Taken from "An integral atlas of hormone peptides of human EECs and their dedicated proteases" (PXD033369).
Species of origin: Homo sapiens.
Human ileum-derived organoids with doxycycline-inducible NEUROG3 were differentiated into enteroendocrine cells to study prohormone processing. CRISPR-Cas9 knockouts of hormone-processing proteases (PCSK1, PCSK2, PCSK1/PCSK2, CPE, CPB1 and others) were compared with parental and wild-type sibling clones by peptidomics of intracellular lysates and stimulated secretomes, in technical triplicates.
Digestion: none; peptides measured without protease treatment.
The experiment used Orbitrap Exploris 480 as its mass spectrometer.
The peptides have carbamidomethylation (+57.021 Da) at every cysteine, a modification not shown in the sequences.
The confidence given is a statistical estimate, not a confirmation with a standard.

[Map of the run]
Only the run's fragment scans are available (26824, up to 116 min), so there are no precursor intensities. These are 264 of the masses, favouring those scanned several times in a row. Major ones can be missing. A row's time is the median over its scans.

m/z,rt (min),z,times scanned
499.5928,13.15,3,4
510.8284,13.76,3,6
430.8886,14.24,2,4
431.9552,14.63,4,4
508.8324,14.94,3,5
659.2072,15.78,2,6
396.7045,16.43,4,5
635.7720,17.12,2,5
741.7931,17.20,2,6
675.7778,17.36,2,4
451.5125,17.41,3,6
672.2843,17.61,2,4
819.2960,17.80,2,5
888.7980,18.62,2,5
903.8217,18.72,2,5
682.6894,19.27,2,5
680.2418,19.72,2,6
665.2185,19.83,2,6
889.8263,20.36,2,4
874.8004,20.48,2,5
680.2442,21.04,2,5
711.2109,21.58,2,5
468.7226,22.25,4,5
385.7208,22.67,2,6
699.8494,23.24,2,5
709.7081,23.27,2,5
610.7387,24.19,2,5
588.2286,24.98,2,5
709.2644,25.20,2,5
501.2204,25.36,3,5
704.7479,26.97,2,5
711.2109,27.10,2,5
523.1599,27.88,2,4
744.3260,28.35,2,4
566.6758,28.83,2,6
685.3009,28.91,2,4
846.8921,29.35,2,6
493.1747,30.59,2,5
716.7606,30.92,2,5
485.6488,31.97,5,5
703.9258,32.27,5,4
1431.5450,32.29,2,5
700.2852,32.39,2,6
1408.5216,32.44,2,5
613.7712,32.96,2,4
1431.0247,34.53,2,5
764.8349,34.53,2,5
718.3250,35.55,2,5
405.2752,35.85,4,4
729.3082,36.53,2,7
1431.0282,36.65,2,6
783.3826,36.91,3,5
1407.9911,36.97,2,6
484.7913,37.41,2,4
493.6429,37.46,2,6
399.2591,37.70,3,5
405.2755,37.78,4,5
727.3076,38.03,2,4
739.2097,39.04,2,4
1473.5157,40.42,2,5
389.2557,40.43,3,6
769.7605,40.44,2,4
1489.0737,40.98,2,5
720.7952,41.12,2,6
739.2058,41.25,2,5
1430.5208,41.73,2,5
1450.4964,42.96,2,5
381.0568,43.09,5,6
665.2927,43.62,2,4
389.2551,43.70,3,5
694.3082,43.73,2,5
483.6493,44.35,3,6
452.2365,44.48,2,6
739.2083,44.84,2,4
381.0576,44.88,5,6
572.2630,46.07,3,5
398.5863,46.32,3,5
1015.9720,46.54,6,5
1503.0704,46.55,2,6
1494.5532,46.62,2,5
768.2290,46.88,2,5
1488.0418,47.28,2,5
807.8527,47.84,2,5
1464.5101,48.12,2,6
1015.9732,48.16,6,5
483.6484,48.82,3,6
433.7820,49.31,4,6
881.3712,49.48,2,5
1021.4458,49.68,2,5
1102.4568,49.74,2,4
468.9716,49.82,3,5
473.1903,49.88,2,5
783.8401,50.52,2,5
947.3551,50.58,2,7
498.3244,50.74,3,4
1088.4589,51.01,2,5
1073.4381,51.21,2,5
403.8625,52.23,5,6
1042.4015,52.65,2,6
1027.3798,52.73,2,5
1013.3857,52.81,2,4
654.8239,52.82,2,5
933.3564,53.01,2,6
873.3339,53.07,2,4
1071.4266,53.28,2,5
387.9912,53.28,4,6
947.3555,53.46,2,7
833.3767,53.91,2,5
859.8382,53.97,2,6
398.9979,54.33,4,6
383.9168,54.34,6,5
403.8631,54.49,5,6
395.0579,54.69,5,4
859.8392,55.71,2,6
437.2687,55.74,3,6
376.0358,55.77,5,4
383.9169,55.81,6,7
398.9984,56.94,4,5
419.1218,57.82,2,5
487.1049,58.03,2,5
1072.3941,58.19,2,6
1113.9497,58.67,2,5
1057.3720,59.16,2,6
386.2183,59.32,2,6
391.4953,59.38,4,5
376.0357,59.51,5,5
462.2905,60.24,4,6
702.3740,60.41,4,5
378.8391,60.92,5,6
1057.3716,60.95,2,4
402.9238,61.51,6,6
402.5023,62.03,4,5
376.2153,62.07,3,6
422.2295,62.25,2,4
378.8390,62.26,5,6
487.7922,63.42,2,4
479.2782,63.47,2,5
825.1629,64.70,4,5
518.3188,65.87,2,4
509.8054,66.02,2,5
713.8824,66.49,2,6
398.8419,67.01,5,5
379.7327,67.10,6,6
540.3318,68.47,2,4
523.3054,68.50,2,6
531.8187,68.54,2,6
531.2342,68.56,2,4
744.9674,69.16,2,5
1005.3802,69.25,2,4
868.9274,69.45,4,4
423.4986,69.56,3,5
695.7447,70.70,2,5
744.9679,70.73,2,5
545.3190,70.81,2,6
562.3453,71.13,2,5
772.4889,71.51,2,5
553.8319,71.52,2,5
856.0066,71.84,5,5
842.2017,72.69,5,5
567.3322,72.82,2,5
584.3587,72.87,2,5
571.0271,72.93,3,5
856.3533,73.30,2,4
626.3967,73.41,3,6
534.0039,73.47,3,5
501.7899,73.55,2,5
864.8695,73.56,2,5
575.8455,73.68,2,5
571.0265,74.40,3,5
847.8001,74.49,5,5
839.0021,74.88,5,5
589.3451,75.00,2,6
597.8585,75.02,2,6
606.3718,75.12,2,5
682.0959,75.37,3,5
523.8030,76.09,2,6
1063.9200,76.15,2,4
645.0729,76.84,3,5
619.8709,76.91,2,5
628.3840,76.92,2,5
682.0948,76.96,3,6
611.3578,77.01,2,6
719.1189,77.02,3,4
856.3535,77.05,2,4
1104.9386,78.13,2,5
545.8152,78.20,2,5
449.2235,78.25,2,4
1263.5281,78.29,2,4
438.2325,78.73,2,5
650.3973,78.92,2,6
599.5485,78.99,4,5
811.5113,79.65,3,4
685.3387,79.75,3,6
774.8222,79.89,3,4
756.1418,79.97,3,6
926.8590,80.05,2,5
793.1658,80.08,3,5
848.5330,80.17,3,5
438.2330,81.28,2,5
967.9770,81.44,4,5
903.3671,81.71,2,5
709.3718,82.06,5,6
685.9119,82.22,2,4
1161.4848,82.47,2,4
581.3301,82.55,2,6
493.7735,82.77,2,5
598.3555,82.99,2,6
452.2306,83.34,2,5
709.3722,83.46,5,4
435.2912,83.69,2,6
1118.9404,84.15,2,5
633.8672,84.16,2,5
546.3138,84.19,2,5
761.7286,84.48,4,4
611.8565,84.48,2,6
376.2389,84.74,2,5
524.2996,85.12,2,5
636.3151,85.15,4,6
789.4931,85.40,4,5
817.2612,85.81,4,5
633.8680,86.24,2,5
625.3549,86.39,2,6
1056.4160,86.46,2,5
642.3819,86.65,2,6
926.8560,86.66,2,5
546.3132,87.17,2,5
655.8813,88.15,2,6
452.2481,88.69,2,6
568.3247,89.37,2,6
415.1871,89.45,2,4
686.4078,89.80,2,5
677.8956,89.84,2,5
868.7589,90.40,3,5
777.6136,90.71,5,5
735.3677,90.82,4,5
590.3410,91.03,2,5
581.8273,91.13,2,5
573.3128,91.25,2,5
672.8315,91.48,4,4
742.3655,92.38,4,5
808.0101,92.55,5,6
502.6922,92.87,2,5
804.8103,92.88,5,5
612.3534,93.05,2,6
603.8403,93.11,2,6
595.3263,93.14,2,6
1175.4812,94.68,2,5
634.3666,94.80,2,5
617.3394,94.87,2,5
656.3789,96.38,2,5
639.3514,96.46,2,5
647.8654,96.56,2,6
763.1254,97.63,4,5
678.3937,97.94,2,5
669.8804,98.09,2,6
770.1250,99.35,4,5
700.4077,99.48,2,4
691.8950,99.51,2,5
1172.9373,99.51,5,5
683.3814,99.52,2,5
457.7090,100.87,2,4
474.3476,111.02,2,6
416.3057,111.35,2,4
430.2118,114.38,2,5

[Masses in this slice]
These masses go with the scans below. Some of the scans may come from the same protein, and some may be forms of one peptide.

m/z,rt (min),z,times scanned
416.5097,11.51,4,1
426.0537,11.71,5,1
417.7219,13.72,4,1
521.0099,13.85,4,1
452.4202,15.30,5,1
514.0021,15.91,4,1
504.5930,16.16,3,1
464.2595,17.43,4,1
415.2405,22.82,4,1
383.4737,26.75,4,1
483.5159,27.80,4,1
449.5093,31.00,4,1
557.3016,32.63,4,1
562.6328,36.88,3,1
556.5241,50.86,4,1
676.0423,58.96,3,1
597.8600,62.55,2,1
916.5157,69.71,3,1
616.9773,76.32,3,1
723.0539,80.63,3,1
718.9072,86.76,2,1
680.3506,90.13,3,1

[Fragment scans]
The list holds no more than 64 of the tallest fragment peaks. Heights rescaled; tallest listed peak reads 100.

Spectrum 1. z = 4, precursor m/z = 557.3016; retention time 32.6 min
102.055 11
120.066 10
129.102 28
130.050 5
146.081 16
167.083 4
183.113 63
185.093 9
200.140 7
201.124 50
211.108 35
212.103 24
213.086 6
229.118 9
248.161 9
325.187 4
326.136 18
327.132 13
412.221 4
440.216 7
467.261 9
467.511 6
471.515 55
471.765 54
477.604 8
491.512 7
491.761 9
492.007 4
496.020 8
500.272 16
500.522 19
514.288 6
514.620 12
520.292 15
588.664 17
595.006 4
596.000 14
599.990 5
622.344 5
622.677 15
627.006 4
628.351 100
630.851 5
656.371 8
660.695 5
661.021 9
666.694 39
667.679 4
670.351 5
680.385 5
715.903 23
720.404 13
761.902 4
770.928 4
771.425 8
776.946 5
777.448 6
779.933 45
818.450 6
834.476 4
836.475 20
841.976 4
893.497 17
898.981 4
Proposed peptide: EVDPNIQAVRTQEKEQIKT 0.99
From: Keratin, type II cytoskeletal 8 (KRT8, P05787) (or a close relative)
Explained peaks:
  102.055 a1
  120.066 y1
  185.093 DP-CO internal
  201.124 a2
  211.108 b2-H2O
  212.103 PN internal
  213.086 DP internal
  229.118 b2
  248.161 y2
  325.187 PNI internal
  326.136 b3-H2O
  327.132 DPN internal
  440.216 DPNI internal
  471.515 y16(4+)
  471.765 y16(4+) isotope
  477.604 y12(3+)
  500.272 y17(4+)
  500.522 y17(4+) isotope
  520.292 y13(3+)
  596.000 y15(3+)
  628.351 y16(3+)
  630.851 y10(2+)
  666.694 y17(3+)
  680.385 y11(2+)
  715.903 y12(2+)
  770.928 y13-H2O(2+)
  771.425 y13-NH3(2+)
  779.933 y13(2+)
  836.475 y14(2+)
  893.497 y15(2+)

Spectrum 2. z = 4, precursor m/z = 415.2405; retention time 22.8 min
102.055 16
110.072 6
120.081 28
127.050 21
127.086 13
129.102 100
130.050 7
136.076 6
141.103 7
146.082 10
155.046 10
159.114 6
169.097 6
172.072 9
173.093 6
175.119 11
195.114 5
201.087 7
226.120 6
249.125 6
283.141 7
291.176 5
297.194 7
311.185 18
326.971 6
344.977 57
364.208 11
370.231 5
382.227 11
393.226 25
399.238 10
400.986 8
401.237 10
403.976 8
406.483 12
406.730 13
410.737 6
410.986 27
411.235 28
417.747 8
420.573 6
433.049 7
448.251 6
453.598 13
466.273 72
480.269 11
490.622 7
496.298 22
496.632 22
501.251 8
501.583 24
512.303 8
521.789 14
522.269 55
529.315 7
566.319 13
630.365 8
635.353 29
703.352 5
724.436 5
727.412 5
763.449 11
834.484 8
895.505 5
Proposed peptide: GNKVKAEPAKIEAFR 0.99
From: Phosphoglycerate kinase 1 (PGK1, P00558)
Explained peaks:
  102.055 immonium E
  120.081 immonium F
  141.103 PA-CO internal
  155.046 b2-NH3
  169.097 PA internal
  172.072 b2
  173.093 AE-CO internal
  175.119 y1
  201.087 AE internal
  283.141 b3-NH3
  291.176 b6-NH3(2+)
  297.194 PAK internal
  311.185 y8(3+)
  364.208 b7(2+)
  382.227 y6(2+)
  393.226 y3
  399.238 b4
  400.986 y14(4+)
  401.237 y14(4+) isotope
  410.737 prec-H2O(4+)
  410.986 prec-NH3(4+)
  411.235 prec-NH3(4+) isotope
  417.747 y7(2+)
  420.573 y11(3+)
  448.251 b9(2+)
  453.598 y12(3+)
  466.273 y8(2+)
  496.298 y13(3+)
  496.632 y13(3+) isotope
  512.303 b10(2+)
  521.789 y9-H2O(2+)
  522.269 y4
  566.319 y10(2+)
  630.365 y11(2+)
  635.353 y5
  727.412 b7
  763.449 y6
  834.484 y7
  895.505 b9

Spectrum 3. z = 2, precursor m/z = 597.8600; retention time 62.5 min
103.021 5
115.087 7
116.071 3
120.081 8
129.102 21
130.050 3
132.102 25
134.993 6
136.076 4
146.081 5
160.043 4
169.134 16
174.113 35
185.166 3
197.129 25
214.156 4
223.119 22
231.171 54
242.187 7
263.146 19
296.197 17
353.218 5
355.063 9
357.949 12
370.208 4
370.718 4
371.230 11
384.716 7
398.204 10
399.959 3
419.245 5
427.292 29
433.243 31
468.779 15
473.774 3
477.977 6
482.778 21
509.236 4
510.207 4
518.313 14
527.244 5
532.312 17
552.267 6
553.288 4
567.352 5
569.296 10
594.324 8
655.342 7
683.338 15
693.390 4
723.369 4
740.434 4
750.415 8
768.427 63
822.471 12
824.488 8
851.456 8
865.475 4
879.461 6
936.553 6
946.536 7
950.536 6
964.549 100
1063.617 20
Proposed peptide: IKEPGSGVPVVL 0.95
From: Peptidyl-glycine alpha-amidating monooxygenase (PAM, P19021)
Explained peaks:
  132.102 y1
  169.134 VP-CO internal
  197.129 VP internal
  231.171 y2
  242.187 b2
  296.197 VPV internal
  353.218 b3-H2O
  371.230 b3
  384.716 b8(2+)
  398.204 PGSGV internal
  427.292 y4
  433.243 b9(2+)
  473.774 b10-H2O(2+)
  482.778 b10(2+)
  532.312 b11(2+)
  594.324 b6-H2O
  740.434 a8
  750.415 b8-H2O
  768.427 b8
  824.488 y9
  865.475 b9
  936.553 a10
  946.536 b10-H2O
  964.549 b10
  1063.617 b11

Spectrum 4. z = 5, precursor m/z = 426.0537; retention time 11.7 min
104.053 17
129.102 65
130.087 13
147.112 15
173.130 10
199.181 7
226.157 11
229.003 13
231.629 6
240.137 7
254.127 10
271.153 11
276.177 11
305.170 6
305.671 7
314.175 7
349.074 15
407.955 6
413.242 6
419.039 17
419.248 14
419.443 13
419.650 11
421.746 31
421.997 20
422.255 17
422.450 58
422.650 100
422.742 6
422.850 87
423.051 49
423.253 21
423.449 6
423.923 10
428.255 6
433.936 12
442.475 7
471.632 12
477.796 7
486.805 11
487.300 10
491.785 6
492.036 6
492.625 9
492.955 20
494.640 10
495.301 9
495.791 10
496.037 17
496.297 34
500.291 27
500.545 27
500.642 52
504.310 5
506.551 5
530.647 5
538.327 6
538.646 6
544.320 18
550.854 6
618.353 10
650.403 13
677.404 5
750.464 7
Proposed peptide: NRPKMSLAQKKDRVAQKK 0.99
From: Large ribosomal subunit protein uL18 (RPL5, P46777)
Explained peaks:
  104.053 immonium M
  129.102 y1-H2O
  130.087 y1-NH3
  147.112 y1
  240.137 b4-NH3(2+)
  254.127 b2-NH3
  271.153 b2
  305.170 b5-H2O(2+)
  314.175 b5(2+)
  422.450 prec-H2O(5+)
  422.650 prec-NH3(5+)
  422.850 prec-NH3(5+) isotope
  423.051 prec-NH3(5+) 2nd isotope
  423.253 prec-NH3(5+) 3rd isotope
  428.255 b11(3+)
  433.936 y11(3+)
  471.632 y12(3+)
  477.796 y8-H2O(2+)
  486.805 y8(2+)
  496.297 b4
  500.642 y13(3+)
  544.320 y14(3+)
  550.854 y9(2+)
  650.403 y11(2+)
  750.464 y13(2+)

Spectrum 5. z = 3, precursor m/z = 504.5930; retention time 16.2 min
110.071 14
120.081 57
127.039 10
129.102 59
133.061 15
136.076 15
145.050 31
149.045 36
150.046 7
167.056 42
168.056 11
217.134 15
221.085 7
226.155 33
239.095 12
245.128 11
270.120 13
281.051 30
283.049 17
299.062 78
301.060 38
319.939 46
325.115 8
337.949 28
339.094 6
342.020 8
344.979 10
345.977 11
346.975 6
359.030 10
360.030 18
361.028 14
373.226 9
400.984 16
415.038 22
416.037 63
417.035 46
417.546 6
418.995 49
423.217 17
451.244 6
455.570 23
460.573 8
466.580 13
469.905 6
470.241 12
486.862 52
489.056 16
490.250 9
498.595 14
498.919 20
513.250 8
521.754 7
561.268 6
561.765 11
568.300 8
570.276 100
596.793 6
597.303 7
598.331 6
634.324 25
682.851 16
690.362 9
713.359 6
Proposed peptide: FPKPGGSQDKSLHN 0.99
From: Secretogranin-3 (SCG3, Q8WXD2)
Explained peaks:
  110.071 immonium H
  120.081 immonium F
  133.061 y1
  217.134 a2
  245.128 b2
  270.120 y2
  373.226 b3
  423.217 y12(3+)
  455.570 y13(3+)
  470.241 y4
  498.595 prec-H2O(3+)
  498.919 prec-NH3(3+)
  521.754 y10(2+)
  561.268 y11-H2O(2+)
  561.765 y11-NH3(2+)
  570.276 y11(2+)
  598.331 y5
  634.324 y12(2+)
  682.851 y13(2+)
  690.362 b13(2+)
  713.359 y6

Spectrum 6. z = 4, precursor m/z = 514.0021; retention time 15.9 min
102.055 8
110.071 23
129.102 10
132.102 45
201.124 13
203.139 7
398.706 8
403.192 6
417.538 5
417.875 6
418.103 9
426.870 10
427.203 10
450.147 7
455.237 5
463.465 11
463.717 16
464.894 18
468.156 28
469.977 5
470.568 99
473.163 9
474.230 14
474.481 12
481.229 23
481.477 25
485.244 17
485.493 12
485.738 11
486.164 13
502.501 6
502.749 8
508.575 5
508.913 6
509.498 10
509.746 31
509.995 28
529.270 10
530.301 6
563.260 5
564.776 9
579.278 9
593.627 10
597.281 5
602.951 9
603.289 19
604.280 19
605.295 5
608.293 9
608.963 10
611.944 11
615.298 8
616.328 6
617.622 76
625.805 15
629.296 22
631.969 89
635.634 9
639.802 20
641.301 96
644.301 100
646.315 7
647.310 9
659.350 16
Proposed peptide: DLGRSDAREGAEHERGNAI 0.99
From: Peptidyl-glycine alpha-amidating monooxygenase (PAM, P19021)
Explained peaks:
  102.055 immonium E
  110.071 immonium H
  132.102 y1
  201.124 a2
  203.139 y2
  398.706 y7(2+)
  470.568 y13(3+)
  485.244 y18(4+)
  485.493 y18(4+) isotope
  508.913 y14(3+)
  509.498 prec-H2O(4+)
  509.746 prec-NH3(4+)
  509.995 prec-NH3(4+) isotope
  529.270 b5
  530.301 y5
  564.776 b11(2+)
  608.963 y17(3+)
  617.622 b17(3+)
  629.296 b12(2+)
  641.301 b18(3+)
  644.301 b6
  659.350 y6

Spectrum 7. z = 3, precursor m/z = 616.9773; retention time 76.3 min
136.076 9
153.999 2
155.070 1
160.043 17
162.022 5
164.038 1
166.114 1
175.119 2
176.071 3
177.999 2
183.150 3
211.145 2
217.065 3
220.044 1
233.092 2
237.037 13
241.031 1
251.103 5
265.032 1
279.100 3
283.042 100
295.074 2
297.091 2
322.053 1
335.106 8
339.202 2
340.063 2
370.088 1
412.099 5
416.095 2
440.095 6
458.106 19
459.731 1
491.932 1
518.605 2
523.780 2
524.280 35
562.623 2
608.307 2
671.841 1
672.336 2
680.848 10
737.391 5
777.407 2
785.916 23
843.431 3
Proposed peptide: YDPLQWKSSHFERR 0.99
From: Secretogranin-1 (CHGB, P05060)
Explained peaks:
  136.076 immonium Y
  166.114 y2(2+)
  175.119 y1
  251.103 a2
  279.100 b2
  339.202 PLQ internal
  459.731 y7(2+)
  491.932 y11(3+)
  523.780 y8(2+)
  524.280 y12(3+)
  562.623 y13(3+)
  608.307 y9-NH3(2+)
  671.841 y10-H2O(2+)
  672.336 y10-NH3(2+)
  680.848 y10(2+)
  737.391 y11(2+)
  777.407 y12-NH3(2+)
  785.916 y12(2+)
  843.431 y13(2+)

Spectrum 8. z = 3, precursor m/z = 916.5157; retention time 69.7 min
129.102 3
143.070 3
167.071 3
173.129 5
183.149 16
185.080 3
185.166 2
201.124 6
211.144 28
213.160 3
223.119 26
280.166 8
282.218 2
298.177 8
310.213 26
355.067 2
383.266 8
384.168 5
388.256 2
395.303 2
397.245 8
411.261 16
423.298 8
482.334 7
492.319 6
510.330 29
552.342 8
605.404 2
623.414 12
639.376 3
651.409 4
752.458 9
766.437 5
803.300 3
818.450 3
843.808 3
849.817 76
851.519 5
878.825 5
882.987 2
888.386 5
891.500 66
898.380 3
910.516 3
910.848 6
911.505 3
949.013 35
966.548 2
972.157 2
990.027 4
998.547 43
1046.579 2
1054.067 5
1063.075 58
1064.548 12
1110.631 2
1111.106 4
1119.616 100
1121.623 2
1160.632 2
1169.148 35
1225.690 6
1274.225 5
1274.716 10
Proposed peptide: LSPLVLEVDPNIQAVRTQEKEQIK 0.90
From: Keratin, type II cytoskeletal 8 (KRT8, P05787) (or a close relative)
Explained peaks:
  129.102 y1-H2O
  173.129 a2
  183.149 PL-CO internal
  185.166 LV-CO internal
  201.124 b2
  211.144 PL internal
  213.160 LV internal
  280.166 b3-H2O
  298.177 b3
  310.213 PLV internal
  383.266 a4
  388.256 y3
  397.245 SPLV internal
  411.261 b4
  423.298 PLVL internal
  482.334 a5
  492.319 b5-H2O
  510.330 b5
  552.342 PLVLE internal
  605.404 b6-H2O
  623.414 b6
  651.409 PLVLEV internal
  752.458 b7
  849.817 y22(3+)
  851.519 b8
  878.825 y23(3+)
  882.987 y15-NH3(2+)
  891.500 y15(2+)
  910.516 prec-H2O(3+)
  910.848 prec-NH3(3+)
  949.013 y16(2+)
  966.548 b9
  990.027 y17-NH3(2+)
  998.547 y17(2+)
  1054.067 y18-H2O(2+)
  1063.075 y18(2+)
  1111.106 y19-NH3(2+)
  1119.616 y19(2+)
  1160.632 b11-NH3
  1169.148 y20(2+)
  1225.690 y21(2+)
  1274.225 y22(2+)
  1274.716 y22(2+) isotope

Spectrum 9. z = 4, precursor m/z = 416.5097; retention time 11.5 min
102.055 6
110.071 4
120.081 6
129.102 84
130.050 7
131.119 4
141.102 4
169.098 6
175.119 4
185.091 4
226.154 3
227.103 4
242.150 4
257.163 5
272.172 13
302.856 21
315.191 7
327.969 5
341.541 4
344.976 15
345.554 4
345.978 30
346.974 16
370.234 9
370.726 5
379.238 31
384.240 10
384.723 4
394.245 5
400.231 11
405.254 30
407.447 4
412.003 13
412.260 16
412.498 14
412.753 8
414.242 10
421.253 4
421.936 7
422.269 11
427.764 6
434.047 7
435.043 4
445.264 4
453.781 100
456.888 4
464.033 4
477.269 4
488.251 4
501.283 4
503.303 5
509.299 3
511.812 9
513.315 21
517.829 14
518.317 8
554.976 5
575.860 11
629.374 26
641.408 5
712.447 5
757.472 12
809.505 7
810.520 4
Proposed peptide: RKESKKPPAKLQPR 0.99
From: Appetite-regulating hormone (GHRL, Q9UBU3)
Explained peaks:
  102.055 immonium E
  141.102 PA-CO internal
  169.098 PA internal
  175.119 y1
  226.154 KP internal
  242.150 LQ internal
  257.163 y4(2+)
  272.172 y2
  302.856 y8(3+)
  315.191 b5(2+)
  341.541 b9(3+)
  345.554 y9(3+)
  370.234 b6-H2O(2+)
  370.726 b6-NH3(2+)
  379.238 b6(2+)
  384.240 b10(3+)
  394.245 KPPA internal
  400.231 y3
  405.254 y7(2+)
  412.003 prec-H2O(4+)
  414.242 b3
  421.936 b11(3+)
  422.269 b11(3+) isotope
  427.764 b7(2+)
  445.264 y8-NH3(2+)
  453.781 y8(2+)
  501.283 b4
  511.812 b9(2+)
  513.315 y4
  517.829 y9(2+)
  575.860 b10(2+)
  629.374 b5
  641.408 y5
  712.447 y6
  757.472 b6
  809.505 y7

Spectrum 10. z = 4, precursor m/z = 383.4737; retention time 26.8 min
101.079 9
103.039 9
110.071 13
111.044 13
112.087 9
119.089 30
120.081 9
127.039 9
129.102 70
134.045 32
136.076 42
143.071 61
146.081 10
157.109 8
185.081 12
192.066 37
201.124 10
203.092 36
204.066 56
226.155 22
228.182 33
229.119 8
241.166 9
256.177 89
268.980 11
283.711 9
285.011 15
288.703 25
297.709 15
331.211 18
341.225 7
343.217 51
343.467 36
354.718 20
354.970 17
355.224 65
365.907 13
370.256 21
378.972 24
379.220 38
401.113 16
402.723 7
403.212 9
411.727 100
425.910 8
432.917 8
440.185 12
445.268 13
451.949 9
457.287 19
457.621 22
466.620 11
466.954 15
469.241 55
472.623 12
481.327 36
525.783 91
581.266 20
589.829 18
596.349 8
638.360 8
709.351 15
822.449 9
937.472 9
Proposed peptide: RVPKLDLKRQYD 0.99
From: Secretogranin-1 (CHGB, P05060)
Explained peaks:
  112.087 immonium R-NH3
  120.081 b2-NH3(2+)
  134.045 y1
  136.076 immonium Y
  201.124 LD-CO internal
  226.155 PK internal
  228.182 a2
  229.119 LD internal
  241.166 b4(2+)
  256.177 b2
  288.703 b5-H2O(2+)
  297.709 b5(2+)
  355.224 b6(2+)
  378.972 prec-H2O(4+)
  379.220 prec-NH3(4+)
  402.723 y6-H2O(2+)
  403.212 y6-NH3(2+)
  411.727 y6(2+)
  425.910 y10(3+)
  466.620 b11(3+)
  466.954 b11(3+) isotope
  469.241 y7(2+)
  481.327 b4
  525.783 y8(2+)
  581.266 y4
  589.829 y9(2+)
  638.360 y10(2+)
  709.351 y5
  822.449 y6
  937.472 y7

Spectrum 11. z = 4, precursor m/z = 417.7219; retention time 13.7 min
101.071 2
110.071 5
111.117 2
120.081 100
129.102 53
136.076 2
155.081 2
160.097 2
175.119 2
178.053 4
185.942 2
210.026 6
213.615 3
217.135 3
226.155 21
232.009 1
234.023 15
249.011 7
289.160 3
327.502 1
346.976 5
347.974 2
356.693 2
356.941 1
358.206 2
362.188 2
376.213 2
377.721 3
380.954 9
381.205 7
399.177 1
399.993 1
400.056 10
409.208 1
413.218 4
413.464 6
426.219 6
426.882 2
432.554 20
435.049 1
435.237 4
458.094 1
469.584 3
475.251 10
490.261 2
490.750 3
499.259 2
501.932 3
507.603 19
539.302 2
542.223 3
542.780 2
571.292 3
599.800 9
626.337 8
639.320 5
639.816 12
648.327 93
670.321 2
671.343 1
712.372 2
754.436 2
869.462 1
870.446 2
Against scan 5, the neutral mass is about 156.10 Da heavier. Shifted by that mass: that scan's y1 to 289.160 (y2 here), y2 to 426.219 (y3 here), y4 to 626.337 (y5 here), y5 to 754.436 (y6 here), y6 to 869.462 (y7 here).
Proposed peptide: FPKPGGSQDKSLHNR 0.99
From: Secretogranin-3 (SCG3, Q8WXD2)
Explained peaks:
  101.071 immonium Q
  110.071 immonium H
  120.081 immonium F
  155.081 PG internal
  175.119 y1
  213.615 y3(2+)
  217.135 a2
  226.155 PK internal
  289.160 y2
  356.693 y13(4+)
  356.941 y13(4+) isotope
  362.188 y9(3+)
  377.721 y6(2+)
  380.954 y14(4+)
  381.205 y14(4+) isotope
  413.218 prec-H2O(4+)
  413.464 prec-NH3(4+)
  426.219 y3
  432.554 y12(3+)
  435.237 y7(2+)
  475.251 y13(3+)
  490.261 y8-H2O(2+)
  490.750 y8-NH3(2+)
  499.259 y8(2+)
  507.603 y14(3+)
  539.302 y4
  542.223 PGGSQD internal
  542.780 y9(2+)
  571.292 y10(2+)
  599.800 y11(2+)
  626.337 y5
  639.320 y12-H2O(2+)
  639.816 y12-NH3(2+)
  648.327 y12(2+)
  671.343 b7
  712.372 y13(2+)
  754.436 y6
  869.462 y7

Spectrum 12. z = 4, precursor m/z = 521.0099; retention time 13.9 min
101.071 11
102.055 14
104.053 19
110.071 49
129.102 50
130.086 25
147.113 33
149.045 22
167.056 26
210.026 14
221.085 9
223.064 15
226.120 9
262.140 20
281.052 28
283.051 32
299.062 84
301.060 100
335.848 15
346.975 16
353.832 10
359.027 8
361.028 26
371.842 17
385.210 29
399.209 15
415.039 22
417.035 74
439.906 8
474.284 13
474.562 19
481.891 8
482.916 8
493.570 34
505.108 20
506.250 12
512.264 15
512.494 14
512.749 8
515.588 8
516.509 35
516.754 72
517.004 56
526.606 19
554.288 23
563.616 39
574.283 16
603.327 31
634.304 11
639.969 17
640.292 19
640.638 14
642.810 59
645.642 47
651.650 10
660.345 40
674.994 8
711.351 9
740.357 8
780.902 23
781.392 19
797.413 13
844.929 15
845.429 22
Proposed peptide: RFLGEGHHRVQENQMDK 0.99
From: Secretogranin-1 (CHGB, P05060)
Explained peaks:
  101.071 immonium Q
  102.055 immonium E
  104.053 immonium M
  110.071 immonium H
  129.102 y1-H2O
  130.086 y1-NH3
  147.113 y1
  262.140 y2
  399.209 b7(2+)
  439.906 b11(3+)
  474.284 b4
  474.562 y11(3+)
  482.916 b12(3+)
  493.570 y12(3+)
  516.509 prec-H2O(4+)
  516.754 prec-NH3(4+)
  517.004 prec-NH3(4+) isotope
  563.616 b14(3+)
  574.283 y9(2+)
  603.327 b5
  634.304 y10-NH3(2+)
  642.810 y10(2+)
  645.642 b16(3+)
  660.345 b6
  711.351 y11(2+)
  780.902 b13(2+)
  797.413 b7
  844.929 b14(2+)
  845.429 b14(2+) isotope

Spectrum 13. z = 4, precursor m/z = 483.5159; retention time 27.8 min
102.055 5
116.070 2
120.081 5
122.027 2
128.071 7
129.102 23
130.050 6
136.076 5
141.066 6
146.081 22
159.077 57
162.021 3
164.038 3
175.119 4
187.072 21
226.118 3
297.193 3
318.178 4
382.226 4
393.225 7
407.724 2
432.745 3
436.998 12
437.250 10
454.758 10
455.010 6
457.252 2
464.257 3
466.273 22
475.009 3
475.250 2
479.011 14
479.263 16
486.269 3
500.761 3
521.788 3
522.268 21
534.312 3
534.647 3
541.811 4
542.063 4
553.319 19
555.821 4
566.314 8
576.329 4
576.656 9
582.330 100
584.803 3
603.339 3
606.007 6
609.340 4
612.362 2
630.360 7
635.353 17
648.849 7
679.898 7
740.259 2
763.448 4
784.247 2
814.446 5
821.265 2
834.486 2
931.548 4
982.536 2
Relative to scan 2, the neutral mass is about 273.10 Da heavier. Recurring here: that scan's y4, y5, y6, y6(2+), y7, y8(2+), y10(2+) and y11(2+). Moved by the same mass, divided by the ion's charge: scan 2's b7(2+) to 500.761 (b10(2+) here), b9(2+) to 584.803 (b12(2+) here), b10(2+) to 648.849 (b13(2+) here).
Proposed peptide: DASGNKVKAEPAKIEAFR 0.99
From: Phosphoglycerate kinase 1 (PGK1, P00558)
Explained peaks:
  102.055 immonium E
  120.081 immonium F
  159.077 a2
  175.119 y1
  187.072 b2
  297.193 PAK internal
  318.178 y5(2+)
  382.226 y6(2+)
  393.225 y3
  436.998 y16(4+)
  437.250 y16(4+) isotope
  454.758 y17(4+)
  455.010 y17(4+) isotope
  466.273 y8(2+)
  479.011 prec-H2O(4+)
  479.263 prec-NH3(4+)
  500.761 b10(2+)
  521.788 y9-H2O(2+)
  522.268 y4
  534.312 y14(3+)
  534.647 y14(3+) isotope
  553.319 y15(3+)
  566.314 y10(2+)
  582.330 y16(3+)
  584.803 b12(2+)
  606.007 y17(3+)
  630.360 y11(2+)
  635.353 y5
  648.849 b13(2+)
  679.898 y12(2+)
  763.448 y6
  834.486 y7

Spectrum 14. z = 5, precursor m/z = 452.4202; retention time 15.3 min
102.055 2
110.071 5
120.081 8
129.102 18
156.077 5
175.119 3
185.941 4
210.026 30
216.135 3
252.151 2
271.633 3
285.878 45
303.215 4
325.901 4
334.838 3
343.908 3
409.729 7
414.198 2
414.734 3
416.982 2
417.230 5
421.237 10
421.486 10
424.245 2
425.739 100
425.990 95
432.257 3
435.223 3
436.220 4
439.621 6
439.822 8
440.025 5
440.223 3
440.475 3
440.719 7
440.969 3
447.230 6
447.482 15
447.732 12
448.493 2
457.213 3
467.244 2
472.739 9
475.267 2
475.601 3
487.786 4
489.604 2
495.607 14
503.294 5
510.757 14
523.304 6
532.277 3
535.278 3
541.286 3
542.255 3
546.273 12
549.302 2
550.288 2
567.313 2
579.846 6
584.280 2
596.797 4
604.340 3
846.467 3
Proposed peptide: GRGGEPRAYFM[+15.9949]SDTREEKR 0.90
From: Secretogranin-1 (CHGB, P05060)
Explained peaks:
  102.055 immonium E
  120.081 immonium F
  156.077 b4-NH3(2+)
  175.119 y1
  303.215 y2
  409.729 y6(2+)
  432.257 y3
  439.621 prec-CH4SO(5+)
  439.822 prec-CH4SO(5+) isotope
  440.025 prec-CH4SO(5+) 2nd isotope
  440.223 prec-CH4SO(5+) 3rd isotope
  457.213 b5
  467.244 y7(2+)
  472.739 b9(2+)
  510.757 y8(2+)
  546.273 b10(2+)
  584.280 y9(2+)

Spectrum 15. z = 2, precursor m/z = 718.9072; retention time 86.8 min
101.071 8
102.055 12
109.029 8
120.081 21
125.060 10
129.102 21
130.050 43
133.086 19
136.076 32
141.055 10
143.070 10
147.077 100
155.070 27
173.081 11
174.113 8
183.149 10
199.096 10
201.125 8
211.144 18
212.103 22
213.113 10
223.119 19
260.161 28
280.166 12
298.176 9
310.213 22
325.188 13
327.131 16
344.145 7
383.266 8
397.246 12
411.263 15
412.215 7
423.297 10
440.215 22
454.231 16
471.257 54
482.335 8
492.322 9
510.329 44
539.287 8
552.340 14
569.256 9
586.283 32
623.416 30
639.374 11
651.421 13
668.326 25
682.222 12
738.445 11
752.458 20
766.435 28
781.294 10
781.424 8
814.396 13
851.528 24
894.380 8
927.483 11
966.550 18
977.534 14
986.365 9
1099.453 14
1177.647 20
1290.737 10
Compared with scan 8, the neutral mass is about 1310.73 Da lighter. Recurring here: scan 8's b2, b3, b4, b5, b6, b7, b8 and b9.
Proposed peptide: LSPLVLEVDPNIQ 0.99
From: Keratin, type II cytoskeletal 8 (KRT8, P05787) (or a close relative)
Explained peaks:
  101.071 immonium Q
  102.055 immonium E
  130.050 y1-NH3
  147.077 y1
  183.149 PL-CO internal
  201.125 b2
  211.144 PL internal
  212.103 PN internal
  260.161 y2
  280.166 b3-H2O
  298.176 b3
  310.213 PLV internal
  325.188 PNI internal
  327.131 DPN internal
  344.145 EVD internal
  383.266 a4
  397.246 SPLV internal
  411.263 b4
  423.297 PLVL internal
  440.215 DPNI internal
  454.231 y4-NH3
  471.257 y4
  482.335 a5
  492.322 b5-H2O
  510.329 b5
  552.340 PLVLE internal
  569.256 y5-NH3
  586.283 y5
  623.416 b6
  668.326 y6-NH3
  752.458 b7
  814.396 y7
  851.528 b8
  927.483 y8
  966.550 b9
  1177.647 b11
  1290.737 b12

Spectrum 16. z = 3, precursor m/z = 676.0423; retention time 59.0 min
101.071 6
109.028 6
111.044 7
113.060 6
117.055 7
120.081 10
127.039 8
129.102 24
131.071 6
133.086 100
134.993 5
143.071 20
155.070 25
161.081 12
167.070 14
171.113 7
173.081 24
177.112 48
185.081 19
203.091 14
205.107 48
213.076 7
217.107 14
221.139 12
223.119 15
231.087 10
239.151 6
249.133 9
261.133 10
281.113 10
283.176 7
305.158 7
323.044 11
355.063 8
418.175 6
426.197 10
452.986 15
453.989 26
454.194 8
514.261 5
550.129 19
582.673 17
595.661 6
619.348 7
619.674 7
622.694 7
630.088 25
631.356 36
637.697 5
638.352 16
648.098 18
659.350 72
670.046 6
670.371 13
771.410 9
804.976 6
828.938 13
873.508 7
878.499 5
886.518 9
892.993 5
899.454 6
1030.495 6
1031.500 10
Proposed peptide: LGAKDNTAQQIKKVLHFD 0.99
From: Serpin B3 (SERPINB3, P29508)
Explained peaks:
  101.071 immonium Q
  120.081 immonium F
  171.113 b2
  177.112 b4-NH3(2+)
  281.113 y2
  418.175 y3
  514.261 b10(2+)
  595.661 y15(3+)
  619.348 y10-H2O(2+)
  638.352 y17(3+)
  670.046 prec-H2O(3+)
  670.371 prec-NH3(3+)
  771.410 b8
  804.976 b15(2+)
  828.938 y14(2+)
  873.508 b16(2+)
  886.518 y7
  892.993 y15(2+)
  899.454 b9

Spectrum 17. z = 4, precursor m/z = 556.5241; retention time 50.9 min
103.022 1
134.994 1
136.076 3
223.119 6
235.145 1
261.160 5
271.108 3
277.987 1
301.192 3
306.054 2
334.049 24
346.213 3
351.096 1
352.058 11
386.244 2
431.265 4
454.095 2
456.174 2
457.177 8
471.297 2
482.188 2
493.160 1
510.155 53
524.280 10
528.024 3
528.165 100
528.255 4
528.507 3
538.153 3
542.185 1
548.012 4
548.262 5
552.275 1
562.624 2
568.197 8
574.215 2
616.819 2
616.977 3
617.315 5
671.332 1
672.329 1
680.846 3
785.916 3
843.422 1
Relative to scan 7, the neutral mass is about 374.16 Da heavier. The peaks in common include that scan's y10(2+), y12(2+), y12(3+), y13(2+) and y13(3+).
Proposed peptide: NPYYDPLQWKSSHFERR 0.90
From: Secretogranin-1 (CHGB, P05060)
Explained peaks:
  136.076 immonium Y
  524.280 y12(3+)
  562.624 y13(3+)
  616.819 y9(2+)
  616.977 y14(3+)
  617.315 y14(3+) isotope
  671.332 y15(3+)
  672.329 y10-NH3(2+)
  680.846 y10(2+)
  785.916 y12(2+)
  843.422 y13(2+)

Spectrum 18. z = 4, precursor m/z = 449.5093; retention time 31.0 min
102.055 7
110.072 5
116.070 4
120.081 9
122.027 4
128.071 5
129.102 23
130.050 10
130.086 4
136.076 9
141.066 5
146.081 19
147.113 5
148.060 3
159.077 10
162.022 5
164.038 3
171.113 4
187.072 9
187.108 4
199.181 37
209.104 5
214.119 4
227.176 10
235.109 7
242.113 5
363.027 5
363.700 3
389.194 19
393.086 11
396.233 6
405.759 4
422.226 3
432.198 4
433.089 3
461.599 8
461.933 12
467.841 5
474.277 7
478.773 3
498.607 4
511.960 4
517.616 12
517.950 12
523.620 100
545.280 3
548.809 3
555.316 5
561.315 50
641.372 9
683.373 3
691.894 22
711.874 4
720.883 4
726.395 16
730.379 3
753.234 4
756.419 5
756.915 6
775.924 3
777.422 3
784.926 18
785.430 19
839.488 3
Proposed peptide: LLGETGKEKLPRYYK 0.99
From: Small ribosomal subunit protein uS17 (RPS11, P62280)
Explained peaks:
  102.055 immonium E
  129.102 y1-H2O
  130.086 y1-NH3
  136.076 immonium Y
  141.066 TG-H2O internal
  147.113 y1
  159.077 TG internal
  171.113 LG internal
  187.072 GE internal
  199.181 a2
  227.176 b2
  363.700 y5(2+)
  461.599 y11(3+)
  461.933 y11(3+) isotope
  478.773 b9(2+)
  523.620 y13(3+)
  548.809 y8(2+)
  561.315 y14(3+)
  641.372 y10(2+)
  691.894 y11(2+)
  726.395 y5
  756.419 y12(2+)
  756.915 y12(2+) isotope
  775.924 y13-H2O(2+)
  784.926 y13(2+)
  785.430 y13(2+) isotope

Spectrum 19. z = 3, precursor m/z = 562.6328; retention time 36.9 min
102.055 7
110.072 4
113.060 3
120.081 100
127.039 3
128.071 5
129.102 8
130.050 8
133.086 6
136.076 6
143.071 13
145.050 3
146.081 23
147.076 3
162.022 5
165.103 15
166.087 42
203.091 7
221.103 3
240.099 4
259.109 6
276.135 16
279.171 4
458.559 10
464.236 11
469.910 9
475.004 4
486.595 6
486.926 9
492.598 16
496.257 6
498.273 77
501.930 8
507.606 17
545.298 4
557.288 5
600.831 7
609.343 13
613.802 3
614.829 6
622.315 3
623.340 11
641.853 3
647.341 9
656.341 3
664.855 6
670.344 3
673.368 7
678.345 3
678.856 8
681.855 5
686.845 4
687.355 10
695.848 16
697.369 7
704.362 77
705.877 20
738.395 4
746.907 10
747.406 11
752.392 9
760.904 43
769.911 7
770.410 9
Proposed peptide: FQQFRKSKENNIF 0.99
From: Serpin B3 (SERPINB3, P29508) (or a close relative)
Explained peaks:
  102.055 immonium E
  120.081 immonium F
  166.087 y1
  259.109 b2-NH3
  276.135 b2
  279.171 y2
  641.853 y10(2+)
  647.341 b10(2+)
  695.848 b11-NH3(2+)
  697.369 y11-NH3(2+)
  704.362 b11(2+)
  705.877 y11(2+)
  752.392 b12-NH3(2+)
  760.904 b12(2+)
  769.911 y12(2+)
  770.410 y12(2+) isotope

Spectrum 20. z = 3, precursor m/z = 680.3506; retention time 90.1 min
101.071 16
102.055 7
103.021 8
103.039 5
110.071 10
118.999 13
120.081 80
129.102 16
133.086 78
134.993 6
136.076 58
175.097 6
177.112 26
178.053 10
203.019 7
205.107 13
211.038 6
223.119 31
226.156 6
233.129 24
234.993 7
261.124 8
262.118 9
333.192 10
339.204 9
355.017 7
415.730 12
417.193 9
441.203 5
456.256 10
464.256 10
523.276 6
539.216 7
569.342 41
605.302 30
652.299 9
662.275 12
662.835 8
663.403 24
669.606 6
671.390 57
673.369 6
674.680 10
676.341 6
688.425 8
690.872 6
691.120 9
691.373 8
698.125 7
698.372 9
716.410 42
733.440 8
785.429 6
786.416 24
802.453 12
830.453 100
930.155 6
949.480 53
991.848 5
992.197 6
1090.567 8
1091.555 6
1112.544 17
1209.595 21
Proposed peptide: RLGELFNPYYDPLQWK 0.99
From: Secretogranin-1 (CHGB, P05060)
Explained peaks:
  101.071 immonium Q
  102.055 immonium E
  120.081 immonium F
  129.102 y1-H2O
  136.076 immonium Y
  233.129 PY-CO internal
  261.124 PY internal
  262.118 FN internal
  333.192 y2
  339.204 PLQ internal
  415.730 b7(2+)
  456.256 b4
  464.256 b8(2+)
  539.216 PYYD internal
  569.342 b5
  605.302 y9(2+)
  671.390 y5
  674.680 prec-NH3(3+)
  716.410 b6
  786.416 y6
  802.453 a7
  830.453 b7
  949.480 y7
  1090.567 b9
  1112.544 y8
  1209.595 y9

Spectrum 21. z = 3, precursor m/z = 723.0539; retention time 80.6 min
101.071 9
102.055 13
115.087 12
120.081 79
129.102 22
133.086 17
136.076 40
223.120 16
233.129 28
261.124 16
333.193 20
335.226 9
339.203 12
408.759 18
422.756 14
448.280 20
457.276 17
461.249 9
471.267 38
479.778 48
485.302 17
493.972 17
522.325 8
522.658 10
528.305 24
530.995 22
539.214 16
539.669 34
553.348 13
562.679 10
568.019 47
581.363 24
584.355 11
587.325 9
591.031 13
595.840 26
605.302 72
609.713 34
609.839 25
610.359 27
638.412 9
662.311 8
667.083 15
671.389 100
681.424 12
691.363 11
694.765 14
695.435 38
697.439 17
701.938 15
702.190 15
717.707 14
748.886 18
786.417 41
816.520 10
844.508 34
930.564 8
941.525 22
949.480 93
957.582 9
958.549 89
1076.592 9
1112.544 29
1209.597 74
Against scan 20, this peptide measures about 128.11 Da heavier. Recurring here: scan 20's y2, y5, y6, y7, y8, y9 and y9(2+). Moved by the same mass, divided by the ion's charge: scan 20's b4 to 584.355 (b5 here), b5 to 697.439 (b6 here), b6 to 844.508 (b7 here), b7 to 958.549 (b8 here), b7(2+) to 479.778 (b8(2+) here).
Proposed peptide: KRLGELFNPYYDPLQWK 0.99
From: Secretogranin-1 (CHGB, P05060)
Explained peaks:
  101.071 immonium Q
  102.055 immonium E
  120.081 immonium F
  129.102 y1-H2O
  136.076 immonium Y
  233.129 PY-CO internal
  261.124 PY internal
  333.193 y2
  339.203 PLQ internal
  422.756 b7(2+)
  461.249 y3
  471.267 b8-NH3(2+)
  479.778 b8(2+)
  528.305 b9(2+)
  539.214 PYYD internal
  584.355 b5
  605.302 y9(2+)
  609.839 b10(2+)
  671.389 y5
  691.363 b11(2+)
  697.439 b6
  748.886 b12(2+)
  786.417 y6
  844.508 b7
  941.525 b8-NH3
  949.480 y7
  958.549 b8
  1112.544 y8
  1209.597 y9

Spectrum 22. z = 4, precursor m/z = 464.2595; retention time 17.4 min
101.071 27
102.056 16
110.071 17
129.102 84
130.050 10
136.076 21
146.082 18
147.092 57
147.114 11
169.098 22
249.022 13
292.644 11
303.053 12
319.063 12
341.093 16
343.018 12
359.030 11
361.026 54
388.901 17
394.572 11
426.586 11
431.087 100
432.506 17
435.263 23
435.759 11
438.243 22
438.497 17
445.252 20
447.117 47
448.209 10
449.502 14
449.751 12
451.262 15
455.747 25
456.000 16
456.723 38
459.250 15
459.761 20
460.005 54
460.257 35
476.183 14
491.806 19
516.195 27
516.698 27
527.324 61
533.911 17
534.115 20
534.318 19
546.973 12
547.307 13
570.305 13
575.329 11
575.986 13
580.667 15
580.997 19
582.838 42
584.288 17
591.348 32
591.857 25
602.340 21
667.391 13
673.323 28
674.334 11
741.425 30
Proposed peptide: NTRETAQAIKGMHIRK 0.99
From: Large ribosomal subunit protein uL22 (RPL17, P18621)
Explained peaks:
  101.071 immonium Q
  102.056 immonium E
  110.071 immonium H
  129.102 y1-H2O
  147.114 y1
  292.644 b5-H2O(2+)
  394.572 y10(3+)
  435.263 y7(2+)
  459.761 prec-H2O(4+)
  460.005 prec-NH3(4+)
  460.257 prec-NH3(4+) isotope
  491.806 y8(2+)
  527.324 y9(2+)
  580.667 y15(3+)
  580.997 y15(3+) isotope
  582.838 y10-NH3(2+)
  584.288 b5-H2O
  591.348 y10(2+)
  673.323 b6
  741.425 y6

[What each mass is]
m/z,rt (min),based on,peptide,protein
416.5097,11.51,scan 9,RKESKKPPAKLQPR,GHRL
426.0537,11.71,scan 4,NRPKMSLAQKKDRVAQKK,RPL5
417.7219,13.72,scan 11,FPKPGGSQDKSLHNR,SCG3
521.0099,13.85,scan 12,RFLGEGHHRVQENQMDK,CHGB
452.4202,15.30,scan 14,GRGGEPRAYFM[+15.9949]SDTREEKR,CHGB
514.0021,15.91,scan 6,DLGRSDAREGAEHERGNAI,PAM
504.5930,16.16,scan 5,FPKPGGSQDKSLHN,SCG3
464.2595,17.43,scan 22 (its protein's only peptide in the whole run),NTRETAQAIKGMHIRK,RPL17 (rests on one peptide)
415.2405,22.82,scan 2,GNKVKAEPAKIEAFR,PGK1
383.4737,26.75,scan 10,RVPKLDLKRQYD,CHGB
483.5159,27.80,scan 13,DASGNKVKAEPAKIEAFR,PGK1
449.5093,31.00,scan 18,LLGETGKEKLPRYYK,RPS11
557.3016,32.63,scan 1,EVDPNIQAVRTQEKEQIKT,KRT8 (or a close relative)
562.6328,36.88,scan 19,FQQFRKSKENNIF,SERPINB3 (or a close relative)
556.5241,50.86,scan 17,NPYYDPLQWKSSHFERR,CHGB
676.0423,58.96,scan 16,LGAKDNTAQQIKKVLHFD,SERPINB3
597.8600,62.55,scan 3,IKEPGSGVPVVL,PAM
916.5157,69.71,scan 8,LSPLVLEVDPNIQAVRTQEKEQIK,KRT8 (or a close relative)
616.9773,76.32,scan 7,YDPLQWKSSHFERR,CHGB
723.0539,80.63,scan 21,KRLGELFNPYYDPLQWK,CHGB
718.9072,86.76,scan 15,LSPLVLEVDPNIQ,KRT8 (or a close relative)
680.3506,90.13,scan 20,RLGELFNPYYDPLQWK,CHGB

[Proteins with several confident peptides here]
- Scans 1, 8 and 15: 3 peptides of Keratin, type II cytoskeletal 8 (KRT8, P05787). These scans cover residues 73-97 of its 483 residues.
- Scans 2 and 13: 2 peptides of Phosphoglycerate kinase 1 (PGK1, P00558). These scans cover residues 134-151 of its 417 residues.
- Scans 3 and 6: 2 peptides of Peptidyl-glycine alpha-amidating monooxygenase (PAM, P19021). These scans cover residues 434-452 and 857-868 of its 973 residues.
- Scans 5 and 11: 2 peptides of Secretogranin-3 (SCG3, Q8WXD2). These scans cover residues 20-34 of its 468 residues.
- Scans 7, 10, 12, 14, 17, 20 and 21: 7 peptides of Secretogranin-1 (CHGB, P05060). These scans cover residues 421-455, 516-539 and 591-602 of its 677 residues.
- Scans 16 and 19: 2 peptides of Serpin B3 (SERPINB3, P29508). These scans cover residues 16-28 and 43-60 of its 390 residues. 1 of the peptides could also come from a close relative.